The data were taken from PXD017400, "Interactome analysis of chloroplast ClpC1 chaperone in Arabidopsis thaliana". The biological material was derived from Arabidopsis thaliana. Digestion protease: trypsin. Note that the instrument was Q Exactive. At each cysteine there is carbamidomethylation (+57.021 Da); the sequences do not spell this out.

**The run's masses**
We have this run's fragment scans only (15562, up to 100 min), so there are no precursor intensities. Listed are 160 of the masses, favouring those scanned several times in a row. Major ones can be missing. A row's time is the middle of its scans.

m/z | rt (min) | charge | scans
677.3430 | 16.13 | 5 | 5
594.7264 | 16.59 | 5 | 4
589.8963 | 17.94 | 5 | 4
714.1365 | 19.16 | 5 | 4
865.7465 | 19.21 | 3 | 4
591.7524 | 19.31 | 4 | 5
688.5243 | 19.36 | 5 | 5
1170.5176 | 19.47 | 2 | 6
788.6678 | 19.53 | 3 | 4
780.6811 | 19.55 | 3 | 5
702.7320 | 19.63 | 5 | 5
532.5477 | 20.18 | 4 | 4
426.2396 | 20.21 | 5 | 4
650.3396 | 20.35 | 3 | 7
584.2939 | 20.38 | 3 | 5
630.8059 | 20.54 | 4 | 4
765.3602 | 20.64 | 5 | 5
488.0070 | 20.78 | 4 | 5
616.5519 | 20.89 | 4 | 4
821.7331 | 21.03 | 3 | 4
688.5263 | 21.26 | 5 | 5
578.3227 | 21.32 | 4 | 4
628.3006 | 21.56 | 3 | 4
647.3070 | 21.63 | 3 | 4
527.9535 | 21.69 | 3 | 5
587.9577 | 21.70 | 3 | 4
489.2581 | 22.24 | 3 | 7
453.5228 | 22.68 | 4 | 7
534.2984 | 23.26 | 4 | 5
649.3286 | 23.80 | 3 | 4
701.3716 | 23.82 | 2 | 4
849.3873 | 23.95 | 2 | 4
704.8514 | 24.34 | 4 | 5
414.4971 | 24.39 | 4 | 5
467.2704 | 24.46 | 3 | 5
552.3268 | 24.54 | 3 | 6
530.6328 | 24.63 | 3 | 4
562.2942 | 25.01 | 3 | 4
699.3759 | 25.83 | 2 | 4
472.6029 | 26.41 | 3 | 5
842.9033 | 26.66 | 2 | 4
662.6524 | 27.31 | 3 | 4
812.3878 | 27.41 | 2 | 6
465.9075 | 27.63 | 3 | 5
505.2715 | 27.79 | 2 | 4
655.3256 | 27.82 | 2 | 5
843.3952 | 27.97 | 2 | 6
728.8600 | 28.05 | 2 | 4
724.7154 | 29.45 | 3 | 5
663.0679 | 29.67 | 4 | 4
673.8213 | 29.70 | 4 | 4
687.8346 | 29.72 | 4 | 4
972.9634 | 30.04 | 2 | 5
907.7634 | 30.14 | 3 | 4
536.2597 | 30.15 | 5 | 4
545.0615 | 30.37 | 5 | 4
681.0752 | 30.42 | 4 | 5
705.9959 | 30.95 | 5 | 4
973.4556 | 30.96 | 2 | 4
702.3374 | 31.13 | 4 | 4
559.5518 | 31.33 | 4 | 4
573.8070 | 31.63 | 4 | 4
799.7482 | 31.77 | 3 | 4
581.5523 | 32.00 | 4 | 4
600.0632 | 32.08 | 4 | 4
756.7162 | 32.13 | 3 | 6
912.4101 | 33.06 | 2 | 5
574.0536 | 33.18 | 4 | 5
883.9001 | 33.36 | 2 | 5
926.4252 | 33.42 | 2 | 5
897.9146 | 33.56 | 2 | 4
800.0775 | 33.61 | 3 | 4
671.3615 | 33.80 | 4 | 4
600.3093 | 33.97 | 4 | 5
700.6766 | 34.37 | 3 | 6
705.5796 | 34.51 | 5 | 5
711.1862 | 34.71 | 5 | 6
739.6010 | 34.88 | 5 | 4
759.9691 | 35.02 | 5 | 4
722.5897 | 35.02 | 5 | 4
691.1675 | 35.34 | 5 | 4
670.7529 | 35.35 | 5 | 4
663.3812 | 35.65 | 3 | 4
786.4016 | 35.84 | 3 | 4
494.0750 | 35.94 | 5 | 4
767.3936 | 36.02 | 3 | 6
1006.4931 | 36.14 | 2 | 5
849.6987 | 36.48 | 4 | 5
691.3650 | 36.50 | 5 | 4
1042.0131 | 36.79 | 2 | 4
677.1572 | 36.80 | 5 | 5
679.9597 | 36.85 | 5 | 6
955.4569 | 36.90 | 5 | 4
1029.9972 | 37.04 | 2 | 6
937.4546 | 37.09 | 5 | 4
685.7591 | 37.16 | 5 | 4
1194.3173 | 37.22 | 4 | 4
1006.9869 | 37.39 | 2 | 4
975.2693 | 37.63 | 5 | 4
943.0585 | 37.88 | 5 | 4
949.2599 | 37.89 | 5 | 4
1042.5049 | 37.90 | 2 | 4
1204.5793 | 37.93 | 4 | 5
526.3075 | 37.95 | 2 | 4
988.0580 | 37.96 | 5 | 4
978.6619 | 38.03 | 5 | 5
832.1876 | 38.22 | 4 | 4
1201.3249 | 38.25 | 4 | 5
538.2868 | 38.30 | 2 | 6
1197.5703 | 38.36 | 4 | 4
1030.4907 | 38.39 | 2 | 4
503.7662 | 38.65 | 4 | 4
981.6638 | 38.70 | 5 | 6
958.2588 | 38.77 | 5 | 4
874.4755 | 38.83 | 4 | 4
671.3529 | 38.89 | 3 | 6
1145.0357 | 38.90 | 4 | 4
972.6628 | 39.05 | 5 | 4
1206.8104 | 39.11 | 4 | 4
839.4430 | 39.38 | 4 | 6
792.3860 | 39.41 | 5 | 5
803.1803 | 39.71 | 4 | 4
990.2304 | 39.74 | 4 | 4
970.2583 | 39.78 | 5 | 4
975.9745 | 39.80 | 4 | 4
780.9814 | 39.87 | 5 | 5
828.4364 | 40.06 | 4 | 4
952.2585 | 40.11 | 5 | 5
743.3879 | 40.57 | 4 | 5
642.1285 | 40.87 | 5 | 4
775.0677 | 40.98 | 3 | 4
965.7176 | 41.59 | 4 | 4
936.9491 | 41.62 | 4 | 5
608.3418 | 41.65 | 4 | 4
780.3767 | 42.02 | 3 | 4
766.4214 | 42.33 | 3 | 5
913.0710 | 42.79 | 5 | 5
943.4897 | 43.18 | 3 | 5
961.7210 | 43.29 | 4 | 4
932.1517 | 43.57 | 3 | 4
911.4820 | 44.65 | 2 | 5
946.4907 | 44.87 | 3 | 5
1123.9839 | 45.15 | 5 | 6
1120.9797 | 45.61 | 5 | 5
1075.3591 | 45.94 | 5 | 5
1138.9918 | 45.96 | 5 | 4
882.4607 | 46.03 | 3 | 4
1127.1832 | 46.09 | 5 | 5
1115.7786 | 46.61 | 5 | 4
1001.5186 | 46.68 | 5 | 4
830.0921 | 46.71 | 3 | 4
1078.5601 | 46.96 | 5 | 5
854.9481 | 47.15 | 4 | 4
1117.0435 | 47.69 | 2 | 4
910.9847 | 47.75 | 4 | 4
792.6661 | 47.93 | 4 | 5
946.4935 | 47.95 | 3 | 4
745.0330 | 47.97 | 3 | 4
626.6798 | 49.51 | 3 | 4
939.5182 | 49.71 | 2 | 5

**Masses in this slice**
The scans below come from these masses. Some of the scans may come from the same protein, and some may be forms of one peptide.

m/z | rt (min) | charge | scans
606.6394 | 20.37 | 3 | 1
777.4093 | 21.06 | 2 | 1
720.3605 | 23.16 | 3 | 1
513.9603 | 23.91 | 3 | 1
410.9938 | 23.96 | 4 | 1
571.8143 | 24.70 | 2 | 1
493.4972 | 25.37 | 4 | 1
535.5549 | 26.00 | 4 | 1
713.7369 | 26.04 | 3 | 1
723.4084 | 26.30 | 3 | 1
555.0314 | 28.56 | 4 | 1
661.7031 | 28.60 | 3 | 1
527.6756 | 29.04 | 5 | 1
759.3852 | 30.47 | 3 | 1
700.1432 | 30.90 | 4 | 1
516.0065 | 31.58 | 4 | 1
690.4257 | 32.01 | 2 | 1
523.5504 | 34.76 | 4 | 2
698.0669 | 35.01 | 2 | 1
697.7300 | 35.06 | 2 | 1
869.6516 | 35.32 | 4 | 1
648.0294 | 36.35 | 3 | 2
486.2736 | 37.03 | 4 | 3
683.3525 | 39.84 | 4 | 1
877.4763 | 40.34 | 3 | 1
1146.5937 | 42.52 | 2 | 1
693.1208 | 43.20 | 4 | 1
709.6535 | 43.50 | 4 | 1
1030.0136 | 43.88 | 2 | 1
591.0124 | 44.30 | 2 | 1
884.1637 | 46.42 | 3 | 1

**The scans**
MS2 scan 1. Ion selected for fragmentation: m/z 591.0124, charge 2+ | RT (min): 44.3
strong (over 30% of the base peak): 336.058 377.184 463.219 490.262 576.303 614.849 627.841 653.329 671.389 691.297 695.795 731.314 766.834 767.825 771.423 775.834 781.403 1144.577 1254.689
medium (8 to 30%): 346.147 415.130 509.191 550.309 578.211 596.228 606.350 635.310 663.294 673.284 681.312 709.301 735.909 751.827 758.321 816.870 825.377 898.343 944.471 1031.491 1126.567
Peptide call: unknown

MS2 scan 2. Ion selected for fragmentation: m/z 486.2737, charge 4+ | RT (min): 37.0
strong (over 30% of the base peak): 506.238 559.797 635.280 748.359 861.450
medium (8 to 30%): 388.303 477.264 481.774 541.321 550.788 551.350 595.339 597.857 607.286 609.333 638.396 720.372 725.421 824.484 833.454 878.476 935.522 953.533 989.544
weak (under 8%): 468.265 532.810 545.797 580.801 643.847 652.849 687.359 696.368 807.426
Peptide call: ARYDEIIKEVSSYLKK, confident, 99%
Ion assignments: 635.280 b5 | 861.450 b7 | 748.359 b6 | 559.797 b9 2+ | 506.238 b4 | 953.533 y8 | 638.396 y5 | 541.321 y9 2+ | 609.333 b10 2+ | 551.350 y4 | 725.421 y6 | 833.454 a7 | 550.788 b9-H2O 2+ | 597.857 y10 2+ | 989.544 b8 | 607.286 a5 | 824.484 y7 | 477.264 y8 2+ | 720.372 a6 | 481.774 precursor-H2O 4+ | 935.522 y8-H2O | 643.847 b11-H2O 2+ | 468.265 y8-H2O 2+ | 696.368 b12 2+ | 652.849 b11 2+ | 532.810 y9-NH3 2+ | 687.359 b12-H2O 2+

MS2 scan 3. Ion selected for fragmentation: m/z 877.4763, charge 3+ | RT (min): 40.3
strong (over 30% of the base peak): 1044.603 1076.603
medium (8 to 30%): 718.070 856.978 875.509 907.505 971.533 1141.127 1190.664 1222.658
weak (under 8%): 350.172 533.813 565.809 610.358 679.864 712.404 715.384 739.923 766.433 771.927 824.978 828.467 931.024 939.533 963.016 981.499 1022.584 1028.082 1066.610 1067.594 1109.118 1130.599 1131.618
Peptide call: SVYEPLQTGLIAIDSM(ox)IPIGRGQR, confident, 99%
Ion assignments: 1076.603 y20 2+ | 1044.603 y20-CH4SO 2+ | 1222.658 y22 2+ | 971.533 y18 2+ | 907.505 y17 2+ | 856.978 y16 2+ | 1141.127 y21 2+ | 1190.664 y22-CH4SO 2+ | 875.509 y17-CH4SO 2+ | 1067.594 y20-H2O 2+ | 939.533 y18-CH4SO 2+ | 771.927 y14 2+ | 715.384 y13 2+ | 824.978 y16-CH4SO 2+ | 1028.082 y19 2+ | 350.172 b3 | 1130.599 y10 | 1109.118 y21-CH4SO 2+ | 565.809 y10 2+ | 963.016 y18-NH3 2+ | 1066.610 y10-CH4SO | 828.467 y15 2+ | 766.433 y7-NH3 | 739.923 y14-CH4SO 2+ | 533.813 y10-CH4SO 2+ | 610.358 int. PLQTGL | 679.864 y12 2+

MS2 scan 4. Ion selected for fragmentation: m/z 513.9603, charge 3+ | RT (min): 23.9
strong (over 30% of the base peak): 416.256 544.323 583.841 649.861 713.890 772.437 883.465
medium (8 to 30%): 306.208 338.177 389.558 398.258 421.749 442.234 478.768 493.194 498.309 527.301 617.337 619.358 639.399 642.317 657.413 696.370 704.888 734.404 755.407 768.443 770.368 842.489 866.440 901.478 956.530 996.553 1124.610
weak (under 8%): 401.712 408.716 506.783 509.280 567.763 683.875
Peptide call: LQRQLEDLQIQR, confident, 99%
Ion assignments: 883.465 b7 | 544.323 y4 | 772.437 y6 | 416.256 y3 | 713.890 y11 2+ | 649.861 y10 2+ | 704.888 y11-H2O 2+ | 657.413 y5 | 527.301 y4-NH3 | 996.553 b8 | 639.399 b5 | 442.234 b7 2+ | 768.443 b6 | 619.358 b10 2+ | 901.478 y7 | 755.407 y6-NH3 | 1124.610 b9 | 398.258 b3 | 866.440 b7-NH3 | 509.280 b4-NH3

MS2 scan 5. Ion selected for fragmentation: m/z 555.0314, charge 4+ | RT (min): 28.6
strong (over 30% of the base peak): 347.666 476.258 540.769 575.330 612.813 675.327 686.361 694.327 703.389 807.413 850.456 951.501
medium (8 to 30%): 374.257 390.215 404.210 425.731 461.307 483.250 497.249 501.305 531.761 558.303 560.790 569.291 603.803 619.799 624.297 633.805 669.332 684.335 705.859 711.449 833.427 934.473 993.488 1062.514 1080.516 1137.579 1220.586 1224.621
Peptide call: GVERHDIWSWTFQNSAKR, confident, 99%
Ion assignments: 694.327 b6 | 951.501 y8 | 807.413 b7 | 575.330 y5 | 850.456 y7 | 703.389 y6 | 347.666 b6 2+ | 540.769 b9 2+ | 686.361 y6-NH3 | 675.327 b11-H2O 2+ | 612.813 y10 2+ | 476.258 y8 2+ | 404.210 b7 2+ | 569.291 y9 2+ | 993.488 b8 | 531.761 b9-H2O 2+ | 934.473 y8-NH3 | 684.335 b11 2+ | 1062.514 b9-H2O | 1224.621 y10 | 497.249 b8 2+ | 558.303 y5-NH3 | 1080.516 b9 | 833.427 y7-NH3 | 374.257 y3 | 603.803 y10-H2O 2+ | 633.805 b10 2+ | 1137.579 y9 | 705.859 y11 2+ | 425.731 y7 2+ | 560.790 y9-NH3 2+

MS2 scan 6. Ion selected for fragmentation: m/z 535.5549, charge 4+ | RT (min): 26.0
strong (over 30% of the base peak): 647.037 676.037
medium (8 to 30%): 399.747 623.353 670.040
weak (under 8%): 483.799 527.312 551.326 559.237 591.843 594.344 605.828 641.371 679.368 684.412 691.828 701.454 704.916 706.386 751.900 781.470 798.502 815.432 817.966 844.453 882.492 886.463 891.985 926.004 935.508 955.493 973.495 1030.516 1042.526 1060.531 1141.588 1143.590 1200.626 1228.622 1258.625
Peptide call: ISASESRLIESPAPGIISRR, confident, 99%
Ion assignments: 676.037 y19 3+ | 647.037 y18 3+ | 623.353 y17 3+ | 399.747 y7 2+ | 527.312 y10 2+ | 551.326 y15 3+ | 798.502 y7 | 926.004 y17-NH3 2+ | 704.916 y13 2+ | 483.799 y9 2+ | 781.470 y7-NH3 | 591.843 y11 2+ | 594.344 y16 3+ | 817.966 y15-NH3 2+ | 684.412 y6-NH3 | 844.453 b8 | 882.492 y16-NH3 2+ | 701.454 y6

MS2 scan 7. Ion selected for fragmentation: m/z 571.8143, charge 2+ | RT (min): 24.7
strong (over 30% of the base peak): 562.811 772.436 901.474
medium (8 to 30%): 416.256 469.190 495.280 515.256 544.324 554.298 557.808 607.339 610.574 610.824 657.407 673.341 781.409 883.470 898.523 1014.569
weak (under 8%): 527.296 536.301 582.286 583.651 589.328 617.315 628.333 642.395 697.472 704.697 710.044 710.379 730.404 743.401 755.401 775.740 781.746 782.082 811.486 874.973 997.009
Relative to scan 4, the neutral mass is about 397.25 Da lighter. The peaks in common include scan 4's y3, y4, y5, y6 and y7.
Peptide call: QLEDLQIQR, confident, 99%
Ion assignments: 562.811 precursor-H2O 2+ | 901.474 y7 | 772.436 y6 | 544.324 y4 | 883.470 y7-H2O | 657.407 y5 | 416.256 y3 | 469.190 b4-NH3 | 1014.569 y8 | 755.401 y6-NH3 | 527.296 y4-NH3 | 582.286 b5-NH3

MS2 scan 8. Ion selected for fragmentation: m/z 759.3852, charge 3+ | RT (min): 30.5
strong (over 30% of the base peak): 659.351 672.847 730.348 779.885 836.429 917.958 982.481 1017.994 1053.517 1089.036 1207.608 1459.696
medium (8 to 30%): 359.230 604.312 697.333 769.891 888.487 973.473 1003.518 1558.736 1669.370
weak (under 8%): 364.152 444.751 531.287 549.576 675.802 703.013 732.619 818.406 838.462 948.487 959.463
Peptide call: VAAAEYIVDHGFDTKGAGDLAR, confident, 99%
Ion assignments: 1053.517 y20 2+ | 917.958 y17 2+ | 982.481 y18 2+ | 836.429 y16 2+ | 1207.608 y12 | 779.885 y15 2+ | 672.847 y13 2+ | 1089.036 y21 2+ | 1017.994 y19 2+ | 659.351 y7 | 730.348 y14 2+ | 1459.696 y14 | 888.487 y9 | 1003.518 y10 | 1558.736 y15 | 604.312 y12 2+ | 973.473 y18-H2O 2+ | 444.751 y9 2+ | 959.463 b19 2+ | 531.287 y5 | 364.152 int. AEY

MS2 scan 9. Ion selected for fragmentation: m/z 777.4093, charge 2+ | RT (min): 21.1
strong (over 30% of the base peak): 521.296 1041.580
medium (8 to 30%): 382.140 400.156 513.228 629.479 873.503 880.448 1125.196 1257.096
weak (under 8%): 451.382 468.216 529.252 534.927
Peptide call: (pyro)-QSSNLPAGSGQLKAGR, possible, 60%
Ion assignments: 1041.580 y11 | 521.296 y11 2+ | 513.228 b5 | 382.140 b4-H2O | 873.503 y9

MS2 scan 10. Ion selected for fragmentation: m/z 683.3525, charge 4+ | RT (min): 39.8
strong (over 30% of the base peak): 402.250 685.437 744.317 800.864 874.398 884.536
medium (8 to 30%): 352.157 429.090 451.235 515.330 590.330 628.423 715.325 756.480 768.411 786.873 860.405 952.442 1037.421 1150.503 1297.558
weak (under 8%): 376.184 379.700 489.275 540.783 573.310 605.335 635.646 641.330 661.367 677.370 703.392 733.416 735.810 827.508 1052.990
Peptide call: VDHVPLGCGHDNEGLFVGAAGLLGLGR, confident, 99%
Ion assignments: 800.864 b15 2+ | 874.398 b16 2+ | 884.536 y10 | 685.437 y7 | 744.317 b14 2+ | 402.250 y4 | 515.330 y5 | 952.442 b18 2+ | 352.157 b3 | 756.480 y8 | 451.235 b4 | 628.423 y6 | 860.405 b8-H2O | 827.508 y9 | 661.367 b6 | 735.810 b14-NH3 2+

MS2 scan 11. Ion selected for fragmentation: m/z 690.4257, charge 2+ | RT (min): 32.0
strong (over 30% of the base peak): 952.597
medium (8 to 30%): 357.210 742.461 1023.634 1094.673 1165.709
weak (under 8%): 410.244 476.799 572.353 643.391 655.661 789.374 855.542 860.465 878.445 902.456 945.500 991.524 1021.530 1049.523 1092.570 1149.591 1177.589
Peptide call: TLAAAPIVANAIVR, confident, 99%
Ion assignments: 952.597 y9 | 1165.709 y12 | 1023.634 y10 | 1094.673 y11 | 742.461 y7 | 643.391 y6 | 476.799 y9 2+ | 855.542 y8 | 410.244 b5-H2O | 572.353 y5

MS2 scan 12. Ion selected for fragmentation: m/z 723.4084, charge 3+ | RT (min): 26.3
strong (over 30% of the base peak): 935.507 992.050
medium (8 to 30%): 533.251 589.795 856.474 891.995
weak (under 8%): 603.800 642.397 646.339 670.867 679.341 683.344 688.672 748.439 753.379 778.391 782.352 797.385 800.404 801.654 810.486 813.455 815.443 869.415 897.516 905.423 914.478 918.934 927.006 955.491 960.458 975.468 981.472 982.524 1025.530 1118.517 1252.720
Peptide call: GKISASESRLIESPAPGIISR, probable, 90%
Ion assignments: 935.507 y18 2+ | 992.050 y19 2+ | 891.995 y17 2+ | 856.474 y16 2+ | 748.439 y14 2+ | 642.397 y6 | 897.516 y9 | 927.006 y18-NH3 2+ | 810.486 y8 | 1252.720 y12 | 670.867 b13-H2O 2+

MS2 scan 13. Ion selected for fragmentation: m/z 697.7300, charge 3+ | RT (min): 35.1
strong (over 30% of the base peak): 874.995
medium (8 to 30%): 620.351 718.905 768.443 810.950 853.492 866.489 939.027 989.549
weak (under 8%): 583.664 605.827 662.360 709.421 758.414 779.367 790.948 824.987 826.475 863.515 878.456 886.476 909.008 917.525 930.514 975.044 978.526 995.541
Peptide call: LTQPAYVALRDAFRLGATK, probable, 90%
Ion assignments: 874.995 y16 2+ | 939.027 y17 2+ | 866.489 y16-NH3 2+ | 989.549 y18 2+ | 930.514 y17-NH3 2+ | 826.475 y15 2+ | 583.664 y16 3+ | 790.948 y14 2+ | 709.421 y13 2+ | 605.827 b11-H2O 2+ | 863.515 y8 | 978.526 y9

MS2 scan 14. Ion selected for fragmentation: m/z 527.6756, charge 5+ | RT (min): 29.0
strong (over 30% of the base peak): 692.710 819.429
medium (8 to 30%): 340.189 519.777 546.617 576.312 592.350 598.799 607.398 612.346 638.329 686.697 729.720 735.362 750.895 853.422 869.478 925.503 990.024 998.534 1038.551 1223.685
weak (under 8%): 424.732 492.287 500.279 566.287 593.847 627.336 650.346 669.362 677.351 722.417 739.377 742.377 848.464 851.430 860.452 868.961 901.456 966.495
Peptide call: AGGFPEPEIVHYNPKEFDFGKKK, confident, 99%
Ion assignments: 692.710 y17 3+ | 819.429 y13 2+ | 1038.551 y17 2+ | 576.312 int. PEIVH | 925.503 y15 2+ | 869.478 y7 | 998.534 y8 | 750.895 y12 2+ | 607.398 y5 | 546.617 y13 3+ | 612.346 y10 2+ | 1223.685 y10 | 340.189 int. PEI | 990.024 y16 2+ | 669.362 y11 2+ | 739.377 int. PEIVHY | 860.452 y14-NH3 2+ | 868.961 y14 2+ | 722.417 y6 | 742.377 y12-NH3 2+

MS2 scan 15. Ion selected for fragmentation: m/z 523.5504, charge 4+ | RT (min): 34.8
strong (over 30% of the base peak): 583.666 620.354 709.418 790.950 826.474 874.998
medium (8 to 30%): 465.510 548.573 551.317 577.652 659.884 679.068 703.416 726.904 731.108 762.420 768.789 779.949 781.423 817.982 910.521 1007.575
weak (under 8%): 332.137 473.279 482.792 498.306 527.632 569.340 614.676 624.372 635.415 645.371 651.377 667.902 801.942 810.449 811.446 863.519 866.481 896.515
Same neutral mass as scan 13, in a different charge state and at about the same time. Shared peaks include scan 13's y8, y13 2+, y14 2+, y15 2+, y16 2+ and y16 3+.
Peptide call: LTQPAYVALRDAFRLGATK, probable, 90%
Ion assignments: 826.474 y15 2+ | 790.950 y14 2+ | 874.998 y16 2+ | 583.666 y16 3+ | 709.418 y13 2+ | 659.884 y12 2+ | 551.317 y15 3+ | 866.481 y16-NH3 2+ | 527.632 y14 3+ | 473.279 y13 3+ | 651.377 y12-NH3 2+ | 863.519 y8 | 801.942 b14 2+ | 624.372 y11 2+

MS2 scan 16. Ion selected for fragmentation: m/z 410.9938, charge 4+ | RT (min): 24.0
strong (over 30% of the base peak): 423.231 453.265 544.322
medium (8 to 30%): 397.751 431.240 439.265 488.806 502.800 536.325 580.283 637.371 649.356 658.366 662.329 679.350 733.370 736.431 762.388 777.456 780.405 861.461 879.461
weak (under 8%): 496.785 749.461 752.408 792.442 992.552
Peptide call: ILVKEGHQVTLFTR, probable, 90%
Ion assignments: 423.231 y3 | 453.265 b8 2+ | 544.322 b10-H2O 2+ | 536.325 y4 | 777.456 b7 | 637.371 y5 | 658.366 y11 2+ | 502.800 b9 2+ | 736.431 y6 | 649.356 y11-H2O 2+

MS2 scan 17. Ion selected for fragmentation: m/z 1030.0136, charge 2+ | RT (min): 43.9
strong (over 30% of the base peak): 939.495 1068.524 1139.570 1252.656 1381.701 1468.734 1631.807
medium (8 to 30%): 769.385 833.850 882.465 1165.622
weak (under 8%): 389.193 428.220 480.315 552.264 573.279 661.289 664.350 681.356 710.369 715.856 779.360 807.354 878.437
Peptide call: EANLYSEIAEGISSYGVTR, probable, 90%
Ion assignments: 1468.734 y14 | 1631.807 y15 | 1139.570 y11 | 939.495 y9 | 1252.656 y12 | 1381.701 y13 | 1068.524 y10 | 769.385 y7 | 882.465 y8 | 428.220 b4 | 779.360 a7 | 807.354 b7 | 661.289 b6-NH3 | 664.350 y6-H2O

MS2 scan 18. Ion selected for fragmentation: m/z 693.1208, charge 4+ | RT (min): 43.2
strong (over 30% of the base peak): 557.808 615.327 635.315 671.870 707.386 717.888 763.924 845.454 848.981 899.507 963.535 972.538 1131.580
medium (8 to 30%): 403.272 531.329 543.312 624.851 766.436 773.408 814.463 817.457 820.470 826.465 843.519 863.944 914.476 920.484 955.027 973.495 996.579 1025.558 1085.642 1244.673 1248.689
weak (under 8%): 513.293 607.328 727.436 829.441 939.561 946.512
Peptide call: ISLKDGLSQTYEWYLENVVQKKQ, confident, 99%
Ion assignments: 972.538 y8 | 717.888 y11 2+ | 914.476 y14 2+ | 1085.642 y9 | 1248.689 y10 | 843.519 y7 | 863.944 y13 2+ | 624.851 y10 2+ | 773.408 y12-H2O 2+ | 826.465 y7-NH3 | 814.463 b8 | 543.312 y9 2+ | 403.272 y3 | 531.329 y4 | 1025.558 b10-H2O | 727.436 b7 | 513.293 b10-H2O 2+

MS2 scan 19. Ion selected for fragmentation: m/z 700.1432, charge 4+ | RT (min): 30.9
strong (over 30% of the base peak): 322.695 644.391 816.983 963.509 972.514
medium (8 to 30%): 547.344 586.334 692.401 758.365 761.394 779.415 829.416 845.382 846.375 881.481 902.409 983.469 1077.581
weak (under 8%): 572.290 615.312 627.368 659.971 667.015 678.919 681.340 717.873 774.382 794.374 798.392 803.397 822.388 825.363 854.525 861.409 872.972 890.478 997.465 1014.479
Peptide call: (pyro)-QAPPKQQLYQPFRPPPSPIPPKFR, possible, 60%
Ion assignments: 972.514 b17 2+ | 644.391 y5 | 963.509 b17-H2O 2+ | 322.695 y5 2+ | 816.983 y14 2+ | 547.344 y4 | 1077.581 b19 2+ | 761.394 b7 | 854.525 y7 | 627.368 y5-NH3

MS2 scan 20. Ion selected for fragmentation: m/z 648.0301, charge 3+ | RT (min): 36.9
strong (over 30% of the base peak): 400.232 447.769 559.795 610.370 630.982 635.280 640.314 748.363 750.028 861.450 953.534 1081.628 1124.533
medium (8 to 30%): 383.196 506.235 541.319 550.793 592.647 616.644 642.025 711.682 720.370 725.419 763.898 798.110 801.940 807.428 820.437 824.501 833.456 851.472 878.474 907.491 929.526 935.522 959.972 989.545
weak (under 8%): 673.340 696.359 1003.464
The same neutral mass as scan 2, in a different charge state and at about the same time. Shared peaks include that scan's b7, b8, b9 2+, b12 2+, y6, y7, y8 and y9 2+.
Peptide call: ARYDEIIKEVSSYLKK, confident, 99%
Ion assignments: 861.450 b7 | 748.363 b6 | 953.534 y8 | 635.280 b5 | 1081.628 y9 | 559.795 b9 2+ | 833.456 a7 | 725.419 y6 | 824.501 y7 | 541.319 y9 2+ | 989.545 b8 | 550.793 b9-H2O 2+ | 506.235 b4 | 720.370 a6 | 642.025 precursor-H2O 3+ | 935.522 y8-H2O | 696.359 b12 2+

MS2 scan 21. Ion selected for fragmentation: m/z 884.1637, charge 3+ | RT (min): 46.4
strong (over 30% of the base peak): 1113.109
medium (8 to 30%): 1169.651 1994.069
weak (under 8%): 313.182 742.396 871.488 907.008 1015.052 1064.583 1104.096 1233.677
Peptide call: IAQIPVSEAYLGRVINALANPIDGR, probable, 90%
Ion assignments: 1113.109 y21 2+ | 1169.651 y22 2+ | 313.182 b3 | 1015.052 y19 2+ | 1104.096 y21-H2O 2+ | 1064.583 y20 2+ | 1233.677 y23 2+ | 907.008 y17 2+ | 742.396 y7 | 871.488 y16 2+

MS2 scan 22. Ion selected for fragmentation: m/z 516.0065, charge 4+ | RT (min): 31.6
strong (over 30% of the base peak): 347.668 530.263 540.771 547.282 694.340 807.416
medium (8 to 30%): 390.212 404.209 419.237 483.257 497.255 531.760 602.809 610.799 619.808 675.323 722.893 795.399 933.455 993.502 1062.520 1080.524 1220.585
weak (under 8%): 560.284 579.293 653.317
Compared with scan 5, the neutral mass is about 156.10 Da lighter. Recurring here: scan 5's b6, b6 2+, b7, b7 2+, b8, b8 2+, b9 and b9 2+. Shifted by that mass: scan 5's y6 to 547.282 (y5 here), y8 to 795.399 (y7 here).
Peptide call: GVERHDIWSWTFQNSAK, probable, 90%
Ion assignments: 694.340 b6 | 807.416 b7 | 540.771 b9 2+ | 530.263 y5-NH3 | 547.282 y5 | 347.668 b6 2+ | 531.760 b9-H2O 2+ | 795.399 y7 | 1062.520 b9-H2O | 497.255 b8 2+ | 993.502 b8 | 404.209 b7 2+ | 1080.524 b9 | 675.323 b11-H2O 2+ | 579.293 b5

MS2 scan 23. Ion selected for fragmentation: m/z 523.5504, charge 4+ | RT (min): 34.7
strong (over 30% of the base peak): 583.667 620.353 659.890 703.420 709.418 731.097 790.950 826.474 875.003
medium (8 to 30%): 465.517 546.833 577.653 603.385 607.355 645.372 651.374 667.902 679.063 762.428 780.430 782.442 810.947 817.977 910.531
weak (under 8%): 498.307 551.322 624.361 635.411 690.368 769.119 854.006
The same precursor as scan 15 and at about the same time. The peaks in common include scan 15's y11 2+, y12 2+, y13 2+, y14 2+, y15 2+, y15 3+, y16 2+ and y16 3+.
Peptide call: LTQPAYVALRDAFRLGATK, probable, 90%
Ion assignments: 826.474 y15 2+ | 790.950 y14 2+ | 875.003 y16 2+ | 583.667 y16 3+ | 659.890 y12 2+ | 709.418 y13 2+ | 651.374 y12-NH3 2+ | 782.442 y14-NH3 2+ | 551.322 y15 3+ | 624.361 y11 2+

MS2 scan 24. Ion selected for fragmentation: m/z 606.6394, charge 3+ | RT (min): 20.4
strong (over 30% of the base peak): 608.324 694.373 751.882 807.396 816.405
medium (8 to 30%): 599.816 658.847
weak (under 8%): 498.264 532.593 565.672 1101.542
Peptide call: SVEDATPSAEATSRLQR, probable, 90%
Ion assignments: 816.405 y15 2+ | 608.324 y11 2+ | 751.882 y14 2+ | 694.373 y13 2+ | 807.396 y15-H2O 2+ | 658.847 y12 2+ | 599.816 y11-NH3 2+

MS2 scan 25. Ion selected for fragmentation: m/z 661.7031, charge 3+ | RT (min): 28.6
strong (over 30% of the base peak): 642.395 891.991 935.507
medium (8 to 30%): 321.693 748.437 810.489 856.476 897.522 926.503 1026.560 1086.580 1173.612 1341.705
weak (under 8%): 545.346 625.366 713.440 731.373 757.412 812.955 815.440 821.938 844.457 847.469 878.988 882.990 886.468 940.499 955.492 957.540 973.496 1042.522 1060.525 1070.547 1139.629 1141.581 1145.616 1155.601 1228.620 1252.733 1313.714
Against scan 6, this peptide measures about 156.10 Da lighter. Recurring here: scan 6's b8. Moved by the same mass: scan 6's y6 to 545.346 (y5 here), y7 to 642.395 (y6 here).
Peptide call: ISASESRLIESPAPGIISR, confident, 99%
Ion assignments: 935.507 y18 2+ | 891.991 y17 2+ | 642.395 y6 | 856.476 y16 2+ | 810.489 y8 | 1173.612 b11 | 748.437 y14 2+ | 1086.580 b10 | 926.503 y18-H2O 2+ | 897.522 y9 | 1341.705 b13 | 1026.560 y10 | 812.955 y15 2+ | 1313.714 a13 | 1155.601 b11-H2O | 713.440 y7 | 545.346 y5 | 844.457 b8 | 731.373 b7 | 882.990 y17-H2O 2+ | 957.540 b9 | 1139.629 y11 | 1145.616 a11 | 940.499 b9-NH3 | 847.469 y16-H2O 2+ | 1252.733 y12 | 625.366 y6-NH3

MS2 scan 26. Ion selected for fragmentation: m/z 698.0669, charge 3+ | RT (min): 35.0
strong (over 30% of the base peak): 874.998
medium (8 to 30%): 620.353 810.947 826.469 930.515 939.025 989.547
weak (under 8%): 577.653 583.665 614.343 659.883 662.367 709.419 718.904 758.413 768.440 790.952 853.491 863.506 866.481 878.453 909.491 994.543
Peptide call: LTQPAYVALRDAFRLGATK via the M+1 peak, probable, 90%
Ion assignments: 874.998 y16 2+ | 939.025 y17 2+ | 989.547 y18 2+ | 930.515 y17-NH3 2+ | 826.469 y15 2+ | 866.481 y16-NH3 2+ | 790.952 y14 2+ | 583.665 y16 3+ | 709.419 y13 2+ | 659.883 y12 2+ | 863.506 y8

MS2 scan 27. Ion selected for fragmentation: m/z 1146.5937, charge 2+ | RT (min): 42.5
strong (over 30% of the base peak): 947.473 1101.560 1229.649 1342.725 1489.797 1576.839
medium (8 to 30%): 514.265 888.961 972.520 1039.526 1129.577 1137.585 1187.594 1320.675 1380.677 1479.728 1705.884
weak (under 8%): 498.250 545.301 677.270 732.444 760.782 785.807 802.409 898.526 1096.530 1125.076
Peptide call: TLTAEAESFLKEGIQEQLER, confident, 99%
Ion assignments: 1576.839 y13 | 1229.649 y10 | 1489.797 y12 | 1342.725 y11 | 1101.560 y9 | 972.520 y8 | 1705.884 y14 | 1039.526 y18 2+ | 888.961 y15 2+ | 1137.585 precursor-H2O 2+ | 1320.675 b12 | 802.409 y6 | 498.250 b5-H2O | 545.301 y4

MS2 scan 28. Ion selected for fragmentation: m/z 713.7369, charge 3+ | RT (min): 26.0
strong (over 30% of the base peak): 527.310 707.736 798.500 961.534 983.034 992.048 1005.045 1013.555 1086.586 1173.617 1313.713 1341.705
Against scan 25, this peptide measures about 156.10 Da heavier. The peaks in common include that scan's b10, b11 and b13. Moved by the same mass, divided by the ion's charge: scan 25's y6 to 798.500 (y7 here), y18 2+ to 1013.555 (y19 2+ here).
Peptide call: ISASESRLIESPAPGIISRR, probable, 90%
Ion assignments: 1005.045 y19-NH3 2+ | 707.736 precursor-H2O 3+ | 1086.586 b10 | 527.310 y10 2+ | 1341.705 b13 | 1173.617 b11 | 798.500 y7 | 1313.713 a13 | 1013.555 y19 2+ | 983.034 b19 2+ | 961.534 y18-NH3 2+

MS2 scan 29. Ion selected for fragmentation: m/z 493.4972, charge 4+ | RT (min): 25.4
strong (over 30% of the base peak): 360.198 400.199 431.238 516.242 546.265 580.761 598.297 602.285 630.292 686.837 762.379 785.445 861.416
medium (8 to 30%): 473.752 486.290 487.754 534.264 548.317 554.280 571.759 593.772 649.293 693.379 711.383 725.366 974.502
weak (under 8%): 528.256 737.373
Peptide call: RGEGPTLVECETYRFR via the M+1 peak, probable, 90%
Ion assignments: 630.292 y9 2+ | 580.761 y8 2+ | 400.199 b4 | 516.242 y7 2+ | 686.837 y10 2+ | 598.297 b6 | 711.383 b7 | 571.759 y8-H2O 2+ | 725.366 y5-NH3 | 693.379 b7-H2O | 737.373 y11 2+

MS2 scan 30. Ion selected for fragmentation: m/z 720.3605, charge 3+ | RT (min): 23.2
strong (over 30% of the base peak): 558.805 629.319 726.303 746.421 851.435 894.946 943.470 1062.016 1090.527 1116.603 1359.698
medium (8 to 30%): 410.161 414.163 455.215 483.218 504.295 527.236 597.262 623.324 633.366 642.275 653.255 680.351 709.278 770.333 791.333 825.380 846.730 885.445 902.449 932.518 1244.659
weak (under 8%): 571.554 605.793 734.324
Peptide call: SSVPSN(deam)NIDGAPSSVELSKNR, possible, 60%; SSVPSNN(deam)IDGAPSSVELSKNR, unlikely, 30%
Ion assignments, assuming the first: 943.470 y18 2+ | 629.319 y18 3+ | 1116.603 y10 | 1359.698 y13 | 746.421 y6 | 558.805 y10 2+ | 851.435 y16 2+ | 894.946 y17 2+ | 1244.659 y12 | 680.351 y13 2+ | 504.295 y4 | 642.275 int. PSN(deam)NID | 414.163 int. PSN(deam)N | 932.518 y8

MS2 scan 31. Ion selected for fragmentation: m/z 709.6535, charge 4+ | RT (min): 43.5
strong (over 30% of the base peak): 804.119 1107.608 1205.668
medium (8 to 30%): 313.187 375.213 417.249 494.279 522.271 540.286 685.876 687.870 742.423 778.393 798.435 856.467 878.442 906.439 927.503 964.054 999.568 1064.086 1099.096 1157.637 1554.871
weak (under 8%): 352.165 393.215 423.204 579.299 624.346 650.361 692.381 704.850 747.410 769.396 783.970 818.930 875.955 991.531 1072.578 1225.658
Compared with scan 21, this peptide measures about 185.12 Da heavier. Shared peaks include scan 21's b3. Shifted by that mass, divided by the ion's charge: scan 21's y7 to 927.503 (y9 here), y16 2+ to 964.054 (y18 2+ here), y17 2+ to 999.568 (y19 2+ here), y19 2+ to 1107.608 (y21 2+ here), y21 2+ to 1205.668 (y23 2+ here).
Peptide call: IAQIPVSEAYLGRVINALANPIDGRGK, probable, 90%
Ion assignments: 1107.608 y21 2+ | 804.119 y23 3+ | 1205.668 y23 2+ | 742.423 y7 | 313.187 b3 | 999.568 y19 2+ | 1099.096 y21-NH3 2+ | 927.503 y9 | 856.467 y8 | 964.054 y18 2+ | 1064.086 y20 2+ | 417.249 y4 | 1072.578 b10 | 1225.658 y12

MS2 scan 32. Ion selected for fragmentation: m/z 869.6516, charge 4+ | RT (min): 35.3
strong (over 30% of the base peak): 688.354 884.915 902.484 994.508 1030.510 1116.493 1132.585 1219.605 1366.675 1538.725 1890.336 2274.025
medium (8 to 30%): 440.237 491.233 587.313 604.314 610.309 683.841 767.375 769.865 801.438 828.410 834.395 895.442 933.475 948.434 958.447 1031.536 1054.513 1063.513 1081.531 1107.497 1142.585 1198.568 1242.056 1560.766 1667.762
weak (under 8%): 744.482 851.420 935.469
Peptide call: SK(me)TCLYQVSYGDGSFTEGDFSTETLTFHGAR, probable, 85%
Ion assignments: 1538.725 y14 | 1219.605 y11 | 1116.493 y21 2+ | 884.915 y16 2+ | 1132.585 y10 | 1366.675 y12 | 688.354 y6 | 902.484 y8 | 994.508 b8 | 769.865 y14 2+ | 1063.513 b9-H2O | 895.442 b7 | 834.395 y15 2+ | 958.447 y17 2+ | 587.313 y5 | 1081.531 b9 | 801.438 y7 | 604.314 b5 | 767.375 b6 | 1667.762 y15 | 683.841 y12 2+ | 1107.497 y21-H2O 2+ | 440.237 y4 | 1031.536 y9 | 610.309 y11 2+ | 491.233 b4

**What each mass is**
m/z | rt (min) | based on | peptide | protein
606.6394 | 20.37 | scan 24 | SVEDATPSAEATSRLQR | Flocculation protein (DUF1296) (Q0WUY5)
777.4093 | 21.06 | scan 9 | (pyro)-QSSNLPAGSGQLKAGR (uncertain) | Flocculation protein (DUF1296) (Q0WUY5), if the peptide is right
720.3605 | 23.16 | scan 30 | SSVPSN(deam)NIDGAPSSVELSKNR (site uncertain) | Flocculation protein (DUF1296) (Q0WUY5)
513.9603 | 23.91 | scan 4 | LQRQLEDLQIQR | Flocculation protein (DUF1296) (Q0WUY5)
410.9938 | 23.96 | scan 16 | ILVKEGHQVTLFTR | CSP41B
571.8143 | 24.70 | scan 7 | QLEDLQIQR | Flocculation protein (DUF1296) (Q0WUY5)
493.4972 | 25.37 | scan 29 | RGEGPTLVECETYRFR via the M+1 peak | PDH-E1 ALPHA
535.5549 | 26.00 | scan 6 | ISASESRLIESPAPGIISRR | atpA
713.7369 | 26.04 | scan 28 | ISASESRLIESPAPGIISRR | atpA
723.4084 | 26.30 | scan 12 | GKISASESRLIESPAPGIISR | atpA
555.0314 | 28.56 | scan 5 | GVERHDIWSWTFQNSAKR | LLP
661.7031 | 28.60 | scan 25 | ISASESRLIESPAPGIISR | atpA
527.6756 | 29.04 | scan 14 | AGGFPEPEIVHYNPKEFDFGKKK | CSP41B
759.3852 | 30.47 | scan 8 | VAAAEYIVDHGFDTKGAGDLAR | RAF1.1
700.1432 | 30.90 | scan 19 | (pyro)-QAPPKQQLYQPFRPPPSPIPPKFR (uncertain) | RAF1.1, if the peptide is right
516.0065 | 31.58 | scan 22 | GVERHDIWSWTFQNSAK | LLP
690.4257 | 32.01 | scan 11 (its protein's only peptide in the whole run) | TLAAAPIVANAIVR | LCY1 (rests on one peptide)
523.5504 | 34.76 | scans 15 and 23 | LTQPAYVALRDAFRLGATK | F15G16.210
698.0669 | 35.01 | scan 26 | LTQPAYVALRDAFRLGATK via the M+1 peak | F15G16.210
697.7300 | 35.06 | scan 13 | LTQPAYVALRDAFRLGATK | F15G16.210
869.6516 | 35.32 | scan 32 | SK(me)TCLYQVSYGDGSFTEGDFSTETLTFHGAR | F15G16.210
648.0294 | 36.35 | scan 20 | ARYDEIIKEVSSYLKK | A1
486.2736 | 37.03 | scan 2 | ARYDEIIKEVSSYLKK | A1
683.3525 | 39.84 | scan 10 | VDHVPLGCGHDNEGLFVGAAGLLGLGR | F15G16.210
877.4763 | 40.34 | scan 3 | SVYEPLQTGLIAIDSM(ox)IPIGRGQR | atpA
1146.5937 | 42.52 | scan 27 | TLTAEAESFLKEGIQEQLER | atpA
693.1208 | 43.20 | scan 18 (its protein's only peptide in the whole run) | ISLKDGLSQTYEWYLENVVQKKQ | GER2 (rests on one peptide)
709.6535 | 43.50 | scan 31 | IAQIPVSEAYLGRVINALANPIDGRGK | atpA
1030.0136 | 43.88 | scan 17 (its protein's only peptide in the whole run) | EANLYSEIAEGISSYGVTR | At2g19940 (rests on one peptide)
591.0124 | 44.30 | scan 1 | unassigned | -
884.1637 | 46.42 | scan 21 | IAQIPVSEAYLGRVINALANPIDGR | atpA

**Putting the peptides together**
- Scans 3, 6, 12, 21, 25, 27, 28 and 31: 7 peptides of ATP synthase subunit alpha, chloroplastic (atpA, P56757). These scans cover residues 95-165 and 481-500 of its 507 residues.
- Scans 4, 7, 24 and 30: 4 peptides of Flocculation protein (DUF1296) (At3g07660, Q0WUY5). These scans cover residues 181-201 and 341-366 of its 841 residues. Scan 9 may belong here too.
- Scans 5 and 22: 2 peptides of Lectin-like protein (LLP, Q9LZF5). These scans cover residues 256-273 of its 274 residues.
- Scans 10, 13, 15, 23, 26 and 32: 3 peptides of Eukaryotic aspartyl protease family protein (F15G16.210, Q9M356). These scans cover residues 209-266 and 372-390 of its 483 residues.
- Scans 14 and 16: 2 peptides of Chloroplast stem-loop binding protein of 41 kDa b, chloroplastic (CSP41B, Q9SA52). These scans cover residues 72-85 and 291-313 of its 378 residues.